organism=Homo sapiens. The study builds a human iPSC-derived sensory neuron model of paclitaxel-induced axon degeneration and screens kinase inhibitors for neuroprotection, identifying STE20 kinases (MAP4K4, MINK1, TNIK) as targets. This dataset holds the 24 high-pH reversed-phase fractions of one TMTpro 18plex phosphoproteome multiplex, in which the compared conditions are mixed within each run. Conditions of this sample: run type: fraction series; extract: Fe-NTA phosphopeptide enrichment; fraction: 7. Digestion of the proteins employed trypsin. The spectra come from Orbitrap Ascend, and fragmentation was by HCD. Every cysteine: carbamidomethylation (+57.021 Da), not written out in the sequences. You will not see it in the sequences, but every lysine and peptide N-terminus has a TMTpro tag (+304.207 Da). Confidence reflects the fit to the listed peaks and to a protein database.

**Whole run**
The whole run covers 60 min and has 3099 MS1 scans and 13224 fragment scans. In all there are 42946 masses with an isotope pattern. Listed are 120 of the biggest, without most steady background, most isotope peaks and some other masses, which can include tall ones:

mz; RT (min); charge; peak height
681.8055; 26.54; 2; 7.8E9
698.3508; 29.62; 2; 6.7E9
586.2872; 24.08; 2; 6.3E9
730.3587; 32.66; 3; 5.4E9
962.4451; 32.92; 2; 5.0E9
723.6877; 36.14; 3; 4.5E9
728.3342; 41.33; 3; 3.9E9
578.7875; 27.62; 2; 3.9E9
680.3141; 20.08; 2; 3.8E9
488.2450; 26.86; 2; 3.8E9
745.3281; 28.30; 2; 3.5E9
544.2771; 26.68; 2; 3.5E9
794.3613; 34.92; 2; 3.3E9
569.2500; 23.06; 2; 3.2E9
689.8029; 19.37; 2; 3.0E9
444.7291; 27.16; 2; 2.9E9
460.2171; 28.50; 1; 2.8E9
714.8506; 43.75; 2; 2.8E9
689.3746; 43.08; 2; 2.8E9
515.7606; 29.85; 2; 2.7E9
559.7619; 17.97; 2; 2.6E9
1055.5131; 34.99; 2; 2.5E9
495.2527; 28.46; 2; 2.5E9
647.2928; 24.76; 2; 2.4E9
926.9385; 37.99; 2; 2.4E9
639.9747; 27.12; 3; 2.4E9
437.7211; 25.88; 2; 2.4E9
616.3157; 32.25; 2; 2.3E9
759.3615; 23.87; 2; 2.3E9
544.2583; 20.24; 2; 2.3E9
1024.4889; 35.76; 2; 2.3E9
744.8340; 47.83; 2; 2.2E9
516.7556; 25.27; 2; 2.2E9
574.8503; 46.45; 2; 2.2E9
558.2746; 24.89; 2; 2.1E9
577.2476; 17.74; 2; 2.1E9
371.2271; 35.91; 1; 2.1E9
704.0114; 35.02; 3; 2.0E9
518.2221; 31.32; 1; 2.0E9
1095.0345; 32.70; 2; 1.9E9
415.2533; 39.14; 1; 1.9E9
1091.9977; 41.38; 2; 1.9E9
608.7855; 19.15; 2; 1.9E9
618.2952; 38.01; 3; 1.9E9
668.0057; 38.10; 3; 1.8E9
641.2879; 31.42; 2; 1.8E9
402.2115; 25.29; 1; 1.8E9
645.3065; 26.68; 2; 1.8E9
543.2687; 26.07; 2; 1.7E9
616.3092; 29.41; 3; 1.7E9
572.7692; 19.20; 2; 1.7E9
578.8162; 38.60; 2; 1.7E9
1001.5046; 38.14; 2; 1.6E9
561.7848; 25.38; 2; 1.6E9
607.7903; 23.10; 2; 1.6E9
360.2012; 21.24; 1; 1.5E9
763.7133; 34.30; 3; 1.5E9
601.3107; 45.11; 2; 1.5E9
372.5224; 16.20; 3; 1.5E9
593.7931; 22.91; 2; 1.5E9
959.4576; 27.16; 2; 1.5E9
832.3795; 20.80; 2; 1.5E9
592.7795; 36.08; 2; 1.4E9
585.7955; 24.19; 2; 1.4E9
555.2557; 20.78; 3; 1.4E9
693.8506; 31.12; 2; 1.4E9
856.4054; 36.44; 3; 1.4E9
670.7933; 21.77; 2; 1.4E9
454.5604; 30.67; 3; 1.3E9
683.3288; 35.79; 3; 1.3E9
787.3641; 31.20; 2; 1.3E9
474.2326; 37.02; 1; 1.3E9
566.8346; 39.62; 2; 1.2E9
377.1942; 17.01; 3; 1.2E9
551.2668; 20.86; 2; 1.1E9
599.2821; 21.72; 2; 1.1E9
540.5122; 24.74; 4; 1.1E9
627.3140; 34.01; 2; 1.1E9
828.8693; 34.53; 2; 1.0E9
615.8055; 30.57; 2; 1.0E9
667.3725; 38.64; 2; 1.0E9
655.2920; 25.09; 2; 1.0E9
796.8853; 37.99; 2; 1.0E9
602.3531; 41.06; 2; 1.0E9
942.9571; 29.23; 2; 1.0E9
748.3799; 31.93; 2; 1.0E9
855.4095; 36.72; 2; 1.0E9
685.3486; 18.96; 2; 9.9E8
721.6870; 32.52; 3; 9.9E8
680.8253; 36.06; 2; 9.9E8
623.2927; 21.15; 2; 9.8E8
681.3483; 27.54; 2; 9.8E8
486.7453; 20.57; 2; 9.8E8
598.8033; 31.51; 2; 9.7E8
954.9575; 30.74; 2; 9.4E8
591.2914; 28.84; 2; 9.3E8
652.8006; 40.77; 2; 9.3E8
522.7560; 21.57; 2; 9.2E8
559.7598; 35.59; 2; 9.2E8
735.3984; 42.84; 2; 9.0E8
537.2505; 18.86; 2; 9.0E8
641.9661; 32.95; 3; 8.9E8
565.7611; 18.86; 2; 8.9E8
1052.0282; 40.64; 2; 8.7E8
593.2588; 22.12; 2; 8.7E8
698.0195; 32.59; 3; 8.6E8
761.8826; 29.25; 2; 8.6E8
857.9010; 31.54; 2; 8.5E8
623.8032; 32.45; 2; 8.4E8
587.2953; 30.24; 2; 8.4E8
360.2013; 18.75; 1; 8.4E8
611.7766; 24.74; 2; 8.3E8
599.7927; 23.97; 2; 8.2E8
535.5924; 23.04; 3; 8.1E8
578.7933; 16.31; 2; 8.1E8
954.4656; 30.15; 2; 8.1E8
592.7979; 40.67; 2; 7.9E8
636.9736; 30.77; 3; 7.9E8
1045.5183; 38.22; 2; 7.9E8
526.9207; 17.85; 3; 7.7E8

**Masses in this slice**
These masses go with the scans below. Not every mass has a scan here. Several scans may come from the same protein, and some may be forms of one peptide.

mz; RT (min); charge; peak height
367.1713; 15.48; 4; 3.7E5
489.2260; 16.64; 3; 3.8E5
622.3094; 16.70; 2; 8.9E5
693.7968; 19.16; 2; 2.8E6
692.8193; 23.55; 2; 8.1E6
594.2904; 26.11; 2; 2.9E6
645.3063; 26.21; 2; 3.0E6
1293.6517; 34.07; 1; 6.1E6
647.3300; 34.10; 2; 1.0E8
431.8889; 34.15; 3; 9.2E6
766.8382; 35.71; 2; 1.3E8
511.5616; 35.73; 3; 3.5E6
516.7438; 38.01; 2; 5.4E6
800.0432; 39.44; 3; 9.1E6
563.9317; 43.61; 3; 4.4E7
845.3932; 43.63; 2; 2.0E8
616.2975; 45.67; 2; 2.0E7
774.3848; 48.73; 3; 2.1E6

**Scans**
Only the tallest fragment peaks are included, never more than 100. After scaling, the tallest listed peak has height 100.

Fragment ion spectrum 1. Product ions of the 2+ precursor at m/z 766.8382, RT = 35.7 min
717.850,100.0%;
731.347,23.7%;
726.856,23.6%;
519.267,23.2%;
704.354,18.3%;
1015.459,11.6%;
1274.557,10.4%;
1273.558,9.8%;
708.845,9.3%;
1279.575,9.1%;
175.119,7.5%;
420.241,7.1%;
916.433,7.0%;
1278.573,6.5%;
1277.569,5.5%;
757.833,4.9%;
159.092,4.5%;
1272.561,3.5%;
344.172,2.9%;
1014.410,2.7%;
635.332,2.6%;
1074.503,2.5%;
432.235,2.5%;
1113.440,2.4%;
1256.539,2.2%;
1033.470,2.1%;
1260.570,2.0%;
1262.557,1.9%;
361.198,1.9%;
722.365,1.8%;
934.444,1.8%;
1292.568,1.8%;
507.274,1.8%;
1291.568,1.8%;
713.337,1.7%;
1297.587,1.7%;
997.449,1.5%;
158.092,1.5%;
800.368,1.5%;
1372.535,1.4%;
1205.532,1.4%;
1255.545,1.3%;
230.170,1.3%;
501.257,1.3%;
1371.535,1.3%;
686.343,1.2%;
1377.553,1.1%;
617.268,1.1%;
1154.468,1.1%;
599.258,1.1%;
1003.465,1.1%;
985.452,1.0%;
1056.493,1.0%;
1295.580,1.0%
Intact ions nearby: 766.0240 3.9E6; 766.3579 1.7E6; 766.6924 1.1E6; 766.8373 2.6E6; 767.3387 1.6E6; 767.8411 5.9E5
Assignment: DSQS(ph)PDSAWR (secure)
Protein: a variant or close relative of Isoform 5 of Sorbin and SH3 domain-containing protein 2 (SORBS2, O94875-5)
Annotated peaks: [(175.119, "y1"), (361.198, "y2"), (432.235, "y3"), (519.267, "y4"), (731.347, "y6"), (1113.440, "y9"), (420.241, "b1"), (507.274, "b2"), (635.332, "b3"), (1014.410, "b6"), (158.092, "y1-NH3"), (344.172, "y2-NH3"), (501.257, "y4-H2O"), (617.268, "y5-NH3"), (713.337, "y6-H2O"), (800.368, "y7-H3PO4"), (1015.459, "y9-H3PO4"), (704.354, "b4-H3PO4"), (916.433, "b6-H3PO4"), (1003.465, "b7-H3PO4"), (1074.503, "b8-H3PO4"), (1154.468, "b8-H2O"), (717.850, "parent-H3PO4 2+"), (757.833, "parent-H2O 2+"), (159.092, "imm. W")]

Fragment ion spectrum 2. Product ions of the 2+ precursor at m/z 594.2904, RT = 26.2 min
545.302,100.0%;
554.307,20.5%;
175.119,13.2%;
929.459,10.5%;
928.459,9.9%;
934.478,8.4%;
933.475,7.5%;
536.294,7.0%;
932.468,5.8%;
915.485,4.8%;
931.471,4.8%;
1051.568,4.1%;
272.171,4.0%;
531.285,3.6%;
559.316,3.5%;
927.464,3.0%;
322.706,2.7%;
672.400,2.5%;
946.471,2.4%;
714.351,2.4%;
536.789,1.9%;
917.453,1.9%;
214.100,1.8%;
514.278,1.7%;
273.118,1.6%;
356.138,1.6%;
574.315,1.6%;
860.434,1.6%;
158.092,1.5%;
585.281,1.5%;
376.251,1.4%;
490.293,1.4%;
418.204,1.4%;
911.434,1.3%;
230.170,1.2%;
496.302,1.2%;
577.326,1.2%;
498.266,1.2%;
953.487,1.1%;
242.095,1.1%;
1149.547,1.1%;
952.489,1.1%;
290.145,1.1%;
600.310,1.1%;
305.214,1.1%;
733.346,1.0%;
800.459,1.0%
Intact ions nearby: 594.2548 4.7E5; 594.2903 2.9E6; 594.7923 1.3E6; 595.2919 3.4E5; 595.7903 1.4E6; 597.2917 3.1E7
Assignment: ANS(ph)LQDR (secure)
Protein: Actin-binding protein WASF3 (WASF3, Q9UPY6) (or a close relative)
Annotated peaks: [(175.119, "y1"), (290.145, "y2"), (418.204, "y3"), (531.285, "y4"), (376.251, "b1"), (490.293, "b2"), (158.092, "y1-NH3"), (273.118, "y2-NH3"), (600.310, "y5-H3PO4"), (714.351, "y6-H3PO4"), (559.316, "b3-H3PO4"), (672.400, "b4-H3PO4"), (800.459, "b5-H3PO4"), (915.485, "b6-H3PO4"), (545.302, "parent-H3PO4 2+"), (585.281, "parent-H2O 2+"), (305.214, "tag ion")]

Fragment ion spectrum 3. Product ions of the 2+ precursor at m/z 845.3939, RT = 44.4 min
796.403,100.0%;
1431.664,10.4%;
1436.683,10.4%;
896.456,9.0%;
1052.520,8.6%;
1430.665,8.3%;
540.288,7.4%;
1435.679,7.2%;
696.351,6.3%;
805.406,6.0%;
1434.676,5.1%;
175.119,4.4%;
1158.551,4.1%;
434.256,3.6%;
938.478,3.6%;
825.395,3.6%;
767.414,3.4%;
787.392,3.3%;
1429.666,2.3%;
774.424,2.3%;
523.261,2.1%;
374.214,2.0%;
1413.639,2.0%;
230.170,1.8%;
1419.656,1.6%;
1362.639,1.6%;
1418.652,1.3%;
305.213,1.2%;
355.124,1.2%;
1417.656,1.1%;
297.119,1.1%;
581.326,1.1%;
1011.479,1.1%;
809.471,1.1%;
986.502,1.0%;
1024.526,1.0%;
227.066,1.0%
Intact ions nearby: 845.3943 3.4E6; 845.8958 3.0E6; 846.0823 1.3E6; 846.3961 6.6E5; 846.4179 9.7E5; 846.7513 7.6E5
Assignment: EFDELNPS(ph)AQR (secure)
Protein: Sarcoplasmic/endoplasmic reticulum calcium ATPase 2 (ATP2A2, P16615)
Annotated peaks: [(175.119, "y1"), (374.214, "y3"), (434.256, "b1"), (581.326, "b2"), (696.351, "b3"), (825.395, "b4"), (938.478, "b5"), (1052.520, "b6"), (540.288, "y5-H3PO4"), (767.414, "y7-H3PO4"), (896.456, "y8-H3PO4"), (1011.479, "y9-H3PO4"), (1158.551, "y10-H3PO4"), (1024.526, "a6"), (796.403, "parent-H3PO4 2+"), (305.213, "tag ion")]

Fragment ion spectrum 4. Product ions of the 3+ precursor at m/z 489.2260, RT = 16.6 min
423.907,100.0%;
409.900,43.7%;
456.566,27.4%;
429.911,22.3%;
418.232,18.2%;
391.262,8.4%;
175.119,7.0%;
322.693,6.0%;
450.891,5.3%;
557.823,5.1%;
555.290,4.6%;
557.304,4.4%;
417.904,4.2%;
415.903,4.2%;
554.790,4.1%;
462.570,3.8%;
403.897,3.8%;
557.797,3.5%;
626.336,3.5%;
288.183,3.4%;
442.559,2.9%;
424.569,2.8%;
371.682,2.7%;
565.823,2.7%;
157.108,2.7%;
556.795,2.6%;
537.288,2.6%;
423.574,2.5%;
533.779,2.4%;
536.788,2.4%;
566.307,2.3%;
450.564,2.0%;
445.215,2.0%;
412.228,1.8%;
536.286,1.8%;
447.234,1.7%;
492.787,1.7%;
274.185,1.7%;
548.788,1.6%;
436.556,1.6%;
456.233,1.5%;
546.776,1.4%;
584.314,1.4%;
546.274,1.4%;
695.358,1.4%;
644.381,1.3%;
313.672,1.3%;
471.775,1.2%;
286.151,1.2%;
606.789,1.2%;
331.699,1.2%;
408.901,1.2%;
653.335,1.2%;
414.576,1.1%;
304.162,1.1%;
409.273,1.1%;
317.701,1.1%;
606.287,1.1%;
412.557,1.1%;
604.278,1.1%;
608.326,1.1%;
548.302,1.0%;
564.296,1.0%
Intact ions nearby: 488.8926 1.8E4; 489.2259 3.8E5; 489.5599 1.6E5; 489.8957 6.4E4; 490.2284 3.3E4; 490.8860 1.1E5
Assignment: NRS(ph)PS(ph)RER (uncertain)
Protein: Arginine/serine-rich protein PNISR (PNISR, Q8TF01), if the peptide is right
Annotated peaks: [(175.119, "y1"), (304.162, "y2"), (288.183, "b2 2+"), (371.682, "b3 2+"), (157.108, "y1-H2O"), (286.151, "y2-H2O"), (626.336, "y5-H3PO4"), (313.672, "y5-H3PO4 2+"), (644.381, "b3-H3PO4"), (322.693, "b3-H3PO4 2+"), (391.262, "a1"), (456.566, "parent-H3PO4 3+")]

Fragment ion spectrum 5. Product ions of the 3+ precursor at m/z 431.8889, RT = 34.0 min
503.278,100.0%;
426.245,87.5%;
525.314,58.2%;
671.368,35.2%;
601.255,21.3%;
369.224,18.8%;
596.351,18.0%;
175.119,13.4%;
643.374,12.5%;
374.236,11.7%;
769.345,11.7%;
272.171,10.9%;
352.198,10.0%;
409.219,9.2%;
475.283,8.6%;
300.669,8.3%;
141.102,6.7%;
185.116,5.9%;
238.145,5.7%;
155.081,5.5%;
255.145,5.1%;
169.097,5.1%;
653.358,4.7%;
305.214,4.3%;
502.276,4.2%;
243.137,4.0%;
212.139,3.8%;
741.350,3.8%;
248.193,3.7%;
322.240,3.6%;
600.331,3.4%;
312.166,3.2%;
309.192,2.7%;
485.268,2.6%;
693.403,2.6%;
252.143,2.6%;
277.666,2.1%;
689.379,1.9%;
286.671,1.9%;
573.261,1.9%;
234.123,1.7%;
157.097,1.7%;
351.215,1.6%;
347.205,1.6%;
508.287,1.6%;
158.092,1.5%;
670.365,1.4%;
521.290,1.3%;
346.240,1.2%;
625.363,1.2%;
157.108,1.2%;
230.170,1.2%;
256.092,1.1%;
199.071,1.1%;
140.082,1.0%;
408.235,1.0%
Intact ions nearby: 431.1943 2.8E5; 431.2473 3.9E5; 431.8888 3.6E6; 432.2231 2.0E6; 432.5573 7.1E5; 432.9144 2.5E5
Assignment: S(ph)EPAVGPPR (secure)
Protein: Isoform 5 of Sorbin and SH3 domain-containing protein 2 (SORBS2, O94875-5) (or a close relative)
Annotated peaks: [(175.119, "y1"), (272.171, "y2"), (369.224, "y3"), (185.116, "y3 2+"), (426.245, "y4"), (525.314, "y5"), (596.351, "y6"), (693.403, "y7"), (347.205, "y7 2+"), (601.255, "b2"), (769.345, "b4"), (157.108, "y1-H2O"), (158.092, "y1-NH3"), (255.145, "y2-NH3"), (351.215, "y3-H2O"), (352.198, "y3-NH3"), (408.235, "y4-H2O"), (409.219, "y4-NH3"), (508.287, "y5-NH3"), (503.278, "b2-H3PO4"), (600.331, "b3-H3PO4"), (671.368, "b4-H3PO4"), (573.261, "a2"), (741.350, "a4"), (141.102, "internal PA-CO"), (155.081, "internal GP"), (157.097, "internal VG"), (169.097, "internal PA"), (305.214, "tag ion")]

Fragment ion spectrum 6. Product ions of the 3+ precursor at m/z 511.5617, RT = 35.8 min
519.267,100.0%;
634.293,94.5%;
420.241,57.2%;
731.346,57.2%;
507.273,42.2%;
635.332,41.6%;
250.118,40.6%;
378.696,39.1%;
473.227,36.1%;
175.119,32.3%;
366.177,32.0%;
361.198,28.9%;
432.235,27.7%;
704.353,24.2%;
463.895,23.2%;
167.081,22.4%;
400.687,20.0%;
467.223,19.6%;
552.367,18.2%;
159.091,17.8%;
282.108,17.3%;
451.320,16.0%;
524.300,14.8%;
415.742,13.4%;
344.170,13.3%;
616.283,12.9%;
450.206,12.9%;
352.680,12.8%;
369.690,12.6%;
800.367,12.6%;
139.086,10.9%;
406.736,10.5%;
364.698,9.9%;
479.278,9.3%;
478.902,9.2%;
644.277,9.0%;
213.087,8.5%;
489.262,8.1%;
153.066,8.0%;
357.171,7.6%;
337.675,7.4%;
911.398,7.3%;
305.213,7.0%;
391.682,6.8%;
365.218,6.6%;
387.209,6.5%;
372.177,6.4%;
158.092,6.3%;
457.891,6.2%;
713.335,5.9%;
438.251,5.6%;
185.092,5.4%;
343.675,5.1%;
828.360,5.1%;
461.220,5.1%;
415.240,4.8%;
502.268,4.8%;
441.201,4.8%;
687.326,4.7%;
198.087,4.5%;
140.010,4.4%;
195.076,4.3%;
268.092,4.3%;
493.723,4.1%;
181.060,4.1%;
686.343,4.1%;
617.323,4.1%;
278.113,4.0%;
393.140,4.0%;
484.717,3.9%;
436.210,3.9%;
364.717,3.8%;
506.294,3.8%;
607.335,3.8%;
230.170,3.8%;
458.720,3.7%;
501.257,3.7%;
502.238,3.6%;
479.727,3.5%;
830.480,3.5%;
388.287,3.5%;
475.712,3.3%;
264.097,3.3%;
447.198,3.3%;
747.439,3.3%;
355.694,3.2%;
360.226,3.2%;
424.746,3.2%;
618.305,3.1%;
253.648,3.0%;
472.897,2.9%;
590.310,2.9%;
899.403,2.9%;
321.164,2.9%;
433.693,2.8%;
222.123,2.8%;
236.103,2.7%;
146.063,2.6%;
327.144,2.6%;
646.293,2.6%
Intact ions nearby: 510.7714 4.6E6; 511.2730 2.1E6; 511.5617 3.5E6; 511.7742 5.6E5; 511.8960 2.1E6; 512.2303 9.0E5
The same neutral mass as scan 1, in a different charge state and at about the same time. Recurring here: scan 1's b1, b2, b3, y1, y2, y3, y4 and y6.
Assignment: DSQS(ph)PDSAWR (secure)
Protein: a variant or close relative of Isoform 5 of Sorbin and SH3 domain-containing protein 2 (SORBS2, O94875-5)
Annotated peaks: [(175.119, "y1"), (361.198, "y2"), (432.235, "y3"), (519.267, "y4"), (634.293, "y5"), (731.346, "y6"), (366.177, "y6 2+"), (420.241, "b1"), (507.273, "b2"), (635.332, "b3"), (158.092, "y1-NH3"), (344.170, "y2-NH3"), (501.257, "y4-H2O"), (502.238, "y4-NH3"), (616.283, "y5-H2O"), (713.335, "y6-H2O"), (357.171, "y6-H2O 2+"), (800.367, "y7-H3PO4"), (400.687, "y7-H3PO4 2+"), (489.262, "b2-H2O"), (617.323, "b3-H2O"), (618.305, "b3-NH3"), (704.353, "b4-H3PO4"), (479.278, "a2"), (607.335, "a3"), (478.902, "parent-H3PO4 3+"), (185.092, "internal PD-CO"), (213.087, "internal PD"), (159.091, "imm. W"), (305.213, "tag ion")]

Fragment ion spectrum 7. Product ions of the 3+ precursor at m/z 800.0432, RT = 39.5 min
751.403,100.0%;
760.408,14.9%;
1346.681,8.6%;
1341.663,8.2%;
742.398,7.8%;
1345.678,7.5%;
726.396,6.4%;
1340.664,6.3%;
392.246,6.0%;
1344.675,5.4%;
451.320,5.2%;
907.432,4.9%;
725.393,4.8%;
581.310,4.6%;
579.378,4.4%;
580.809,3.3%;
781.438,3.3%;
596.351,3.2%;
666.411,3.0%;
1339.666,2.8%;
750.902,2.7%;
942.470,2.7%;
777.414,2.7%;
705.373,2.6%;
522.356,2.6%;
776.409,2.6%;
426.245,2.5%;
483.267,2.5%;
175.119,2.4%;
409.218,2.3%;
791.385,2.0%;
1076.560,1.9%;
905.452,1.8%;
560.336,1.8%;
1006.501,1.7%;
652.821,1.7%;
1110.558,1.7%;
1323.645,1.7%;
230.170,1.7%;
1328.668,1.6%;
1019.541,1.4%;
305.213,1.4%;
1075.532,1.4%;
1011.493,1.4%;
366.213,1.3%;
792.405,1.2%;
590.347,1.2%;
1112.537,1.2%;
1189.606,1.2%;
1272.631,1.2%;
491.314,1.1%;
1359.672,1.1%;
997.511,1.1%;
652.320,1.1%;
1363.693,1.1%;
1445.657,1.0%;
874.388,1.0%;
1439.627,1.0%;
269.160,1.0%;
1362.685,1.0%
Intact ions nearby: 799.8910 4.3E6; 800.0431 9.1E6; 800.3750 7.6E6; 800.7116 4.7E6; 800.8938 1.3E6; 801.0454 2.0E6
Assignment: SPTDSDVS(ph)LDSEDSGAK (probable)
Protein: Isoform 2 of Synaptopodin (SYNPO, Q8N3V7-2)
Annotated peaks: [(451.320, "y1"), (522.356, "y2"), (579.378, "y3"), (666.411, "y4"), (781.438, "y5"), (997.511, "y7"), (1112.537, "y8"), (392.246, "b1"), (590.347, "b3"), (705.373, "b4"), (792.405, "b5"), (907.432, "b6"), (1006.501, "b7"), (1075.532, "b8-H3PO4"), (305.213, "tag ion")]

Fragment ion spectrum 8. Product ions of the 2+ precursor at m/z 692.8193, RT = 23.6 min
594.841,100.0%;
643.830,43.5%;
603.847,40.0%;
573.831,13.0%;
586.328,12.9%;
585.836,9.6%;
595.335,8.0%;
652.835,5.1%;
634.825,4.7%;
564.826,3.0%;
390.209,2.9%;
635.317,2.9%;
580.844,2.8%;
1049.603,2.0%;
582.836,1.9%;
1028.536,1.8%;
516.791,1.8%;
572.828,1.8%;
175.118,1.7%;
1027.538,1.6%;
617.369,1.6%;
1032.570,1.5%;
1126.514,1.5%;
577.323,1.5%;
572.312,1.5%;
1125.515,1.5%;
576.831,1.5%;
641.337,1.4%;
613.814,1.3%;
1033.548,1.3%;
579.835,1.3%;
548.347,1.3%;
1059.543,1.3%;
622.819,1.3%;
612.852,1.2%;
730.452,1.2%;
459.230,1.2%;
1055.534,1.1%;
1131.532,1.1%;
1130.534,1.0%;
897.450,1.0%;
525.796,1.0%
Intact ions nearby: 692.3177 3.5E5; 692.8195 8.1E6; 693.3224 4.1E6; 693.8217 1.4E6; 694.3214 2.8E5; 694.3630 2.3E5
Assignment: SRS(ph)LS(ph)GTGR (favoured) or S(ph)RSLS(ph)GTGR (outside chance)
Protein: Uncharacterized protein KIAA0930 (KIAA0930, Q6ICG6)
Annotated peaks for the leading candidate: [(175.118, "y1"), (390.209, "y4"), (548.347, "b2"), (459.230, "y5-H3PO4"), (572.312, "y6-H3PO4"), (617.369, "b3-H3PO4"), (730.452, "b4-H3PO4"), (897.450, "b5-H3PO4"), (1055.534, "b7-H3PO4"), (643.830, "parent-H3PO4 2+")]

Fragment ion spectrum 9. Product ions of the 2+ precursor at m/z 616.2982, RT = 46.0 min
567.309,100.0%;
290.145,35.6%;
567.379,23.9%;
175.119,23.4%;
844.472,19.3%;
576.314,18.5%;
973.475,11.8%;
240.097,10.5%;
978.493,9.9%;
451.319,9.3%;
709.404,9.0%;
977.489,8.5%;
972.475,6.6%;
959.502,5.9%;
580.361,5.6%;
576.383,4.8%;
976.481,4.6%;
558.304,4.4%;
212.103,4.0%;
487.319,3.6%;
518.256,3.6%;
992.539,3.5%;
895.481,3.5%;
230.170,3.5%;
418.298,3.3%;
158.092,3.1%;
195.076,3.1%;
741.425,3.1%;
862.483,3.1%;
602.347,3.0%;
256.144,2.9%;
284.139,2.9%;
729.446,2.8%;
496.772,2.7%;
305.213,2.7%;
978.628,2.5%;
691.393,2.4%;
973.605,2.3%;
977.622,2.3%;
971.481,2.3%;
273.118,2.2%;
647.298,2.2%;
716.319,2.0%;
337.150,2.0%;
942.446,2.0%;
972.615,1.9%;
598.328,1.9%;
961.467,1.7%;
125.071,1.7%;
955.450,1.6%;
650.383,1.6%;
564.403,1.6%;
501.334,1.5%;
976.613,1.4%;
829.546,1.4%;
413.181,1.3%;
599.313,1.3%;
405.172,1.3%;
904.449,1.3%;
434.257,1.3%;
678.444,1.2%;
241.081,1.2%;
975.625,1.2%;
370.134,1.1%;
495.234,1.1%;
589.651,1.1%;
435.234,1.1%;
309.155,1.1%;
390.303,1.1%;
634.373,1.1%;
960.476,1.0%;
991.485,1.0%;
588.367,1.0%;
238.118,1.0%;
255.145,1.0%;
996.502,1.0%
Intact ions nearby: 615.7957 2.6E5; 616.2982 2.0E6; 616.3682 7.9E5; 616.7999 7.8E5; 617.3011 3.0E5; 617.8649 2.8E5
Assignment: LS(ph)ELDDR (secure)
Protein: Vesicle-associated membrane protein 3 (VAMP3, Q15836) (or a close relative)
Annotated peaks: [(175.119, "y1"), (290.145, "y2"), (405.172, "y3"), (518.256, "y4"), (647.298, "y5"), (418.298, "b1"), (942.446, "b5"), (158.092, "y1-NH3"), (273.118, "y2-NH3"), (716.319, "y6-H3PO4"), (487.319, "b2-H3PO4"), (729.446, "b4-H3PO4"), (844.472, "b5-H3PO4"), (959.502, "b6-H3PO4"), (390.303, "a1"), (567.309, "parent-H3PO4 2+"), (305.213, "tag ion")]

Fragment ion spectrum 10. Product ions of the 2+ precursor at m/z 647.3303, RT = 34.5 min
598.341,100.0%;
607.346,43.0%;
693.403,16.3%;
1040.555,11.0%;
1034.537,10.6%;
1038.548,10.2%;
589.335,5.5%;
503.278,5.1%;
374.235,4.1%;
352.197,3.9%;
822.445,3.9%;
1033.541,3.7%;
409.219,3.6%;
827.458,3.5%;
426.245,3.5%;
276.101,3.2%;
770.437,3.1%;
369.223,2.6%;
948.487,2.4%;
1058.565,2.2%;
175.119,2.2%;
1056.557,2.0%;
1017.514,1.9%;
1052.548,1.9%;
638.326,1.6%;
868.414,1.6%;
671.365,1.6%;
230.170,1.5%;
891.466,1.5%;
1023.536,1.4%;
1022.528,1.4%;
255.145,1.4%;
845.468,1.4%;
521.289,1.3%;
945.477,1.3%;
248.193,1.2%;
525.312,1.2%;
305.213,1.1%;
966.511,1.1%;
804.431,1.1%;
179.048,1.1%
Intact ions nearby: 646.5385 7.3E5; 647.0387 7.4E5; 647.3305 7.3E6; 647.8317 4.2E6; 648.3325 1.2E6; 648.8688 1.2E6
The same neutral mass as scan 5, at another charge and at about the same time. The peaks in common include that scan's y1, y3, y4, y5 and y7.
Assignment: S(ph)EPAVGPPR (secure)
Protein: Isoform 5 of Sorbin and SH3 domain-containing protein 2 (SORBS2, O94875-5) (or a close relative)
Annotated peaks: [(175.119, "y1"), (369.223, "y3"), (426.245, "y4"), (525.312, "y5"), (693.403, "y7"), (822.445, "y8"), (868.414, "b5"), (255.145, "y2-NH3"), (352.197, "y3-NH3"), (409.219, "y4-NH3"), (804.431, "y8-H2O"), (503.278, "b2-H3PO4"), (671.365, "b4-H3PO4"), (770.437, "b5-H3PO4"), (827.458, "b6-H3PO4"), (598.341, "parent-H3PO4 2+"), (638.326, "parent-H2O 2+"), (305.213, "tag ion")]

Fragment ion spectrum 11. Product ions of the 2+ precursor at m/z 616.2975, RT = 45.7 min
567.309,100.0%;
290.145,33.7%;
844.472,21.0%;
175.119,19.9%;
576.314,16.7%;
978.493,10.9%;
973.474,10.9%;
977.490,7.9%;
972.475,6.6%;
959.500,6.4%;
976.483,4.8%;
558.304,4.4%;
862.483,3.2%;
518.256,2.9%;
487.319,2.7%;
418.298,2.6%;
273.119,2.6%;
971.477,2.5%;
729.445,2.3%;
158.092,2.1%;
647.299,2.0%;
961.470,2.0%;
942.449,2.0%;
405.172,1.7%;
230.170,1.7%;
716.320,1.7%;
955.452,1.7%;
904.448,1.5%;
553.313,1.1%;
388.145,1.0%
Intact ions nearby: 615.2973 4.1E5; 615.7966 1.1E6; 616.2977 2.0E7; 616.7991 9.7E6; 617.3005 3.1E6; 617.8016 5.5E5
The same precursor as scan 9 and at about the same time. Recurring here: scan 9's b1, b5, y1, y2, y3, y4 and y5.
Assignment: LS(ph)ELDDR (secure)
Protein: Vesicle-associated membrane protein 3 (VAMP3, Q15836) (or a close relative)
Annotated peaks: [(175.119, "y1"), (290.145, "y2"), (405.172, "y3"), (518.256, "y4"), (647.299, "y5"), (418.298, "b1"), (942.449, "b5"), (158.092, "y1-NH3"), (273.119, "y2-NH3"), (388.145, "y3-NH3"), (716.320, "y6-H3PO4"), (487.319, "b2-H3PO4"), (729.445, "b4-H3PO4"), (844.472, "b5-H3PO4"), (959.500, "b6-H3PO4"), (567.309, "parent-H3PO4 2+")]

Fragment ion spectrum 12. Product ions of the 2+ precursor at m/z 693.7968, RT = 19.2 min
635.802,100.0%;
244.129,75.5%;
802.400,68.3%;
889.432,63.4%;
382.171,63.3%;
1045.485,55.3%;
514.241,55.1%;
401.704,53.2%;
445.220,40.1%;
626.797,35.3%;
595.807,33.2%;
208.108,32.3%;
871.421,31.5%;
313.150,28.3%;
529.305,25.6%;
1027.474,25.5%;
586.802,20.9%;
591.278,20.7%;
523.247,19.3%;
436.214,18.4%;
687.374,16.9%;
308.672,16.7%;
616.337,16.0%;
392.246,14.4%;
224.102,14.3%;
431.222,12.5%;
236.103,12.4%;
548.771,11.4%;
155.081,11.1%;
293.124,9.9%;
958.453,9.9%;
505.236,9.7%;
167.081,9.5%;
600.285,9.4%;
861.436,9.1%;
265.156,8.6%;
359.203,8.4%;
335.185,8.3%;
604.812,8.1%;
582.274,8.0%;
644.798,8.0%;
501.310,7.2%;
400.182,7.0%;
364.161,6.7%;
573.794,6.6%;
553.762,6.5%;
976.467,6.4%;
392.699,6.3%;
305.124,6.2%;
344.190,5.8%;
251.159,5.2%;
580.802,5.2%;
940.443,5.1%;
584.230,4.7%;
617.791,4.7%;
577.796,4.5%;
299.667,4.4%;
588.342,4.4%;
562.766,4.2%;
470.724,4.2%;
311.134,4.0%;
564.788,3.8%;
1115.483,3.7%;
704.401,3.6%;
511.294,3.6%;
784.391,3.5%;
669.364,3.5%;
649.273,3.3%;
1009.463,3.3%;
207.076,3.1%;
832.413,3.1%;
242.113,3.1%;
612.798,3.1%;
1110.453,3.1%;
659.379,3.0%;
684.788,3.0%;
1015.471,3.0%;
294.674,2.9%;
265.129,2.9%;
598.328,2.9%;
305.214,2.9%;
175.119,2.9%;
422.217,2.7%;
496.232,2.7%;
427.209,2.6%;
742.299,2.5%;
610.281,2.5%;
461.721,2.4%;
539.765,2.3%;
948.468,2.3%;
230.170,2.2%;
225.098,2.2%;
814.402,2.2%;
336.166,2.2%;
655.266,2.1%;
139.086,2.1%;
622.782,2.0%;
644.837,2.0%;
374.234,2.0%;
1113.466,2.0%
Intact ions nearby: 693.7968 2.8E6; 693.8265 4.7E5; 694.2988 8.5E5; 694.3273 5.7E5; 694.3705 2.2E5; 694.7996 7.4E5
Assignment: SHSADSSS(ph)PGA (secure)
Protein: E3 ubiquitin-protein ligase ZNRF3 (ZNRF3, Q9ULT6)
Annotated peaks: [(244.129, "y3"), (392.246, "b1"), (529.305, "b2"), (616.337, "b3"), (687.374, "b4"), (802.400, "b5"), (401.704, "b5 2+"), (889.432, "b6"), (445.220, "b6 2+"), (976.467, "b7"), (649.273, "b10 2+"), (313.150, "y4-H3PO4"), (400.182, "y5-H3PO4"), (511.294, "b2-H2O"), (598.328, "b3-H2O"), (669.364, "b4-H2O"), (784.391, "b5-H2O"), (392.699, "b5-H2O 2+"), (871.421, "b6-H2O"), (436.214, "b6-H2O 2+"), (958.453, "b7-H2O"), (1045.485, "b8-H3PO4"), (523.247, "b8-H3PO4 2+"), (600.285, "b10-H3PO4 2+"), (501.310, "a2"), (588.342, "a3"), (659.379, "a4"), (861.436, "a6"), (948.468, "a7"), (684.788, "parent-H2O 2+"), (155.081, "internal PG"), (225.098, "internal HS"), (305.214, "tag ion")]

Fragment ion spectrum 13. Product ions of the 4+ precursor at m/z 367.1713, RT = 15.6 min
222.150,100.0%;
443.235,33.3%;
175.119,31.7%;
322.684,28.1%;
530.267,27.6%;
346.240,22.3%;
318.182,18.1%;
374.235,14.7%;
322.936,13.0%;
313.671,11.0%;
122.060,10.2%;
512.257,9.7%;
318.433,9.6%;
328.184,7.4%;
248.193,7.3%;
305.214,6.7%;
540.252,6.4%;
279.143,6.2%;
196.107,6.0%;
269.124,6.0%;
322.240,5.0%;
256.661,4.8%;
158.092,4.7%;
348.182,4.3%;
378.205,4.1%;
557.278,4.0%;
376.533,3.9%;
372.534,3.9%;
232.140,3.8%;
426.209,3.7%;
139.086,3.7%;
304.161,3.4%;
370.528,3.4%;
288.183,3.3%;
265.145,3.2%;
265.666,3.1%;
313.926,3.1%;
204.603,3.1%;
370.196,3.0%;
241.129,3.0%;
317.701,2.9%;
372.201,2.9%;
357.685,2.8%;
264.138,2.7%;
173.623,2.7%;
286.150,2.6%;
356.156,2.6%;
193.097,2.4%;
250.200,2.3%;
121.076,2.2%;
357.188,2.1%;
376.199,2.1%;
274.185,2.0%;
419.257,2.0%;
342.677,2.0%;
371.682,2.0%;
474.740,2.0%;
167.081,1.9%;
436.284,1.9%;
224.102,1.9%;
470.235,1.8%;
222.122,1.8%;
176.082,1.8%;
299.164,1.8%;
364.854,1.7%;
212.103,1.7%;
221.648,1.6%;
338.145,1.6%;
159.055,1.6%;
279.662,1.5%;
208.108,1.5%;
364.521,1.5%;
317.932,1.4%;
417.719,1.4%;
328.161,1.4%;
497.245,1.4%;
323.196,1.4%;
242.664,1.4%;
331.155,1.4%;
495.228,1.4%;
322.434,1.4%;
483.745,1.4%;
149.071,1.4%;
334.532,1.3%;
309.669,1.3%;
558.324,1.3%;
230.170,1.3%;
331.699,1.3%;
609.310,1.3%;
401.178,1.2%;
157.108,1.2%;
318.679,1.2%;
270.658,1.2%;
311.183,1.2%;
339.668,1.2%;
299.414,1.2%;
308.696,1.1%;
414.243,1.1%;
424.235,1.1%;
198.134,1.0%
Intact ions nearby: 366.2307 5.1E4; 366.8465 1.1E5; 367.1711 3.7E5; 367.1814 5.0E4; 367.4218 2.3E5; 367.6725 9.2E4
Assignment: NRS(ph)PS(ph)RER (favoured)
Protein: Arginine/serine-rich protein PNISR (PNISR, Q8TF01), if the peptide is right
Annotated peaks: [(175.119, "y1"), (304.161, "y2"), (419.257, "b1"), (288.183, "b2 2+"), (371.682, "b3 2+"), (157.108, "y1-H2O"), (158.092, "y1-NH3"), (286.150, "y2-H2O"), (443.235, "y3-NH3"), (222.122, "y3-NH3 2+"), (265.145, "y4-H3PO4 2+"), (313.671, "y5-H3PO4 2+"), (342.677, "parent-H3PO4 4+"), (305.214, "tag ion")]

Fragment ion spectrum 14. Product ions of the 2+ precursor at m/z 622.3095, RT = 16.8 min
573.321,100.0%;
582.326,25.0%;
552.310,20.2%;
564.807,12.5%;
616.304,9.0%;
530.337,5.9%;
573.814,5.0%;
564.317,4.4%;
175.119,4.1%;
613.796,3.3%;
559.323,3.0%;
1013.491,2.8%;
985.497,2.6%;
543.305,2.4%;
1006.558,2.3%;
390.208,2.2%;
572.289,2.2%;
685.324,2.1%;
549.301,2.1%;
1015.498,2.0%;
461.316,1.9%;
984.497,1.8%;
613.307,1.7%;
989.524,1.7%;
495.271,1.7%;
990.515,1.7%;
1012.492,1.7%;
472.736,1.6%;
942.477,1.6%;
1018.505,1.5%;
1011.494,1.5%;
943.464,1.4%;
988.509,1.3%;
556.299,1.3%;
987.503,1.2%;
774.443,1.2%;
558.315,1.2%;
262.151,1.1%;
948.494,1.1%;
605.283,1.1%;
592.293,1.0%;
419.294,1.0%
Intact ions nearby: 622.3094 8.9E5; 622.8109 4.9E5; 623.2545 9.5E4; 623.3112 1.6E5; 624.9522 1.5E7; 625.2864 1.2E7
Assignment: RS(ph)PEQSR (favoured)
Protein: Protein FAM117B (FAM117B, Q6P1L5), if the peptide is right
Annotated peaks: [(175.119, "y1"), (262.151, "y2"), (390.208, "y3"), (616.304, "y5"), (461.316, "b1"), (685.324, "y6-H3PO4"), (530.337, "b2-H3PO4"), (573.321, "parent-H3PO4 2+"), (613.307, "parent-H2O 2+"), (613.796, "parent-NH3 2+")]

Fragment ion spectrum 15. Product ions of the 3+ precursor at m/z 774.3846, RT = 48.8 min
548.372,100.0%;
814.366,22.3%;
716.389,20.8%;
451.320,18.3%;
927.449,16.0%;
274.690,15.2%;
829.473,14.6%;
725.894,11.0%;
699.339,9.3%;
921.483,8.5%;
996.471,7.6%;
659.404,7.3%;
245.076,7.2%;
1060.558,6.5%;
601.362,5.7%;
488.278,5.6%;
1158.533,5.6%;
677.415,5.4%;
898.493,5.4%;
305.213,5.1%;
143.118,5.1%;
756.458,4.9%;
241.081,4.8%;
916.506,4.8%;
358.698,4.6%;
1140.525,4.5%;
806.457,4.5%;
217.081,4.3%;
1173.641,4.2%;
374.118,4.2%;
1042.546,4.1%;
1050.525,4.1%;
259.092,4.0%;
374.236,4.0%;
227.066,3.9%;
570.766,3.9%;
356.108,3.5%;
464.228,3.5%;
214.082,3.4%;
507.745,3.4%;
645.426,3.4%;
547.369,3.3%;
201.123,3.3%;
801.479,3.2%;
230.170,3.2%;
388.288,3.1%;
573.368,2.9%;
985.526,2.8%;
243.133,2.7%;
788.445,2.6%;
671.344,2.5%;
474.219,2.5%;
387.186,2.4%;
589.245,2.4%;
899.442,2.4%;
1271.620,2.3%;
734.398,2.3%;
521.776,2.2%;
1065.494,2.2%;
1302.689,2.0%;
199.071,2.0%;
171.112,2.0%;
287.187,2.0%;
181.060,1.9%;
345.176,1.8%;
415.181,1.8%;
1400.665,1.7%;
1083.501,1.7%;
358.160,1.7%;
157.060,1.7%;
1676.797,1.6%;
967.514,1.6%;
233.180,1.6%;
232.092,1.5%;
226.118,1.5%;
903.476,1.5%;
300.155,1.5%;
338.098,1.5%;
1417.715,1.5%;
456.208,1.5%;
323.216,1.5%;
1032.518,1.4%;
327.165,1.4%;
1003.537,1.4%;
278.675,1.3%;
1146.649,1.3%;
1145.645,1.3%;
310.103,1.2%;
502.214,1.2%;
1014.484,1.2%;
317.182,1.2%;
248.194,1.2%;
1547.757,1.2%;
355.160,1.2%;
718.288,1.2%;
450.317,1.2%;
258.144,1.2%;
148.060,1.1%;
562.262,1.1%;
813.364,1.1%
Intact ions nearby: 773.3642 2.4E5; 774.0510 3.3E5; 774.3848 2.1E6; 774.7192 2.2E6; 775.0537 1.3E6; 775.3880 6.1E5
Assignment: S(ph)NIDISSGLEDEEPK (secure)
Protein: Membrane-associated phosphatidylinositol transfer protein 3 (PITPNM3, Q9BZ71)
Annotated peaks: [(451.320, "y1"), (548.372, "y2"), (274.690, "y2 2+"), (677.415, "y3"), (806.457, "y4"), (921.483, "y5"), (1050.525, "y6"), (699.339, "b3"), (814.366, "b4"), (927.449, "b5"), (1014.484, "b6"), (1158.533, "b8"), (1271.620, "b9"), (1400.665, "b10"), (659.404, "y3-H2O"), (788.445, "y4-H2O"), (903.476, "y5-H2O"), (1032.518, "y6-H2O"), (488.278, "b2-H3PO4"), (601.362, "b3-H3PO4"), (716.389, "b4-H3PO4"), (829.473, "b5-H3PO4"), (916.506, "b6-H3PO4"), (996.471, "b6-H2O"), (1003.537, "b7-H3PO4"), (1083.501, "b7-H2O"), (1060.558, "b8-H3PO4"), (1140.525, "b8-H2O"), (1173.641, "b9-H3PO4"), (1302.689, "b10-H3PO4"), (1417.715, "b11-H3PO4"), (671.344, "a3"), (143.118, "internal GL-CO"), (171.112, "internal GL"), (201.123, "internal IS"), (214.082, "internal SSG-H2O"), (217.081, "internal ED-CO"), (227.066, "internal ED-H2O"), (232.092, "internal SSG"), (241.081, "internal EE-H2O"), (243.133, "internal LE"), (245.076, "internal ED"), (258.144, "internal SGL"), (259.092, "internal EE"), (300.155, "internal GLE"), (345.176, "internal ISSG"), (356.108, "internal EDE-H2O"), (358.160, "internal LED"), (374.118, "internal EDE"), (387.186, "internal SGLE"), (415.181, "internal GLED"), (305.213, "tag ion")]

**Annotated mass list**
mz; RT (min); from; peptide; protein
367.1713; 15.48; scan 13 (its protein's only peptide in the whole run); NRS(ph)PS(ph)RER (uncertain); PNISR, if the peptide is right (rests on one peptide)
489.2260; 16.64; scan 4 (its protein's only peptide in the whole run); NRS(ph)PS(ph)RER (only a guess); PNISR, if the peptide is right (rests on one peptide)
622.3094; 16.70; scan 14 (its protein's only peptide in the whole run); RS(ph)PEQSR (uncertain); FAM117B, if the peptide is right (rests on one peptide)
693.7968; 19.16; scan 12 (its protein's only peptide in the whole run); SHSADSSS(ph)PGA; ZNRF3 (rests on one peptide)
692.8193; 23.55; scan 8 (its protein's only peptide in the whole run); SRS(ph)LS(ph)GTGR (site uncertain); KIAA0930 (rests on one peptide)
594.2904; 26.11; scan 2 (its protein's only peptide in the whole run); ANS(ph)LQDR; WASF3 (or a close relative) (rests on one peptide)
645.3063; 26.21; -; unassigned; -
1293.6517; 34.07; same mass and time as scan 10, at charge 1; S(ph)EPAVGPPR; SORBS2 (or a close relative)
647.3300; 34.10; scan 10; S(ph)EPAVGPPR; SORBS2 (or a close relative)
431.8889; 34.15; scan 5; S(ph)EPAVGPPR; SORBS2 (or a close relative)
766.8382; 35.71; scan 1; DSQS(ph)PDSAWR; a variant or close relative of SORBS2
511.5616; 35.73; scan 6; DSQS(ph)PDSAWR; a variant or close relative of SORBS2
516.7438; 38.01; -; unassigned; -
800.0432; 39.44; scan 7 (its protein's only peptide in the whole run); SPTDSDVS(ph)LDSEDSGAK; SYNPO (rests on one peptide)
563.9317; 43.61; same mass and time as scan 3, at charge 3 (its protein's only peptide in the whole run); EFDELNPS(ph)AQR; ATP2A2 (rests on one peptide)
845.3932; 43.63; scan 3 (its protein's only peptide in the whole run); EFDELNPS(ph)AQR; ATP2A2 (rests on one peptide)
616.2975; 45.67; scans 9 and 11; LS(ph)ELDDR; VAMP3 (or a close relative)
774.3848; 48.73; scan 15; S(ph)NIDISSGLEDEEPK; PITPNM3

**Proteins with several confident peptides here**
- Scans 1, 5, 6 and 10: 2 peptides of Isoform 5 of Sorbin and SH3 domain-containing protein 2 (SORBS2, O94875-5) or of its close relatives.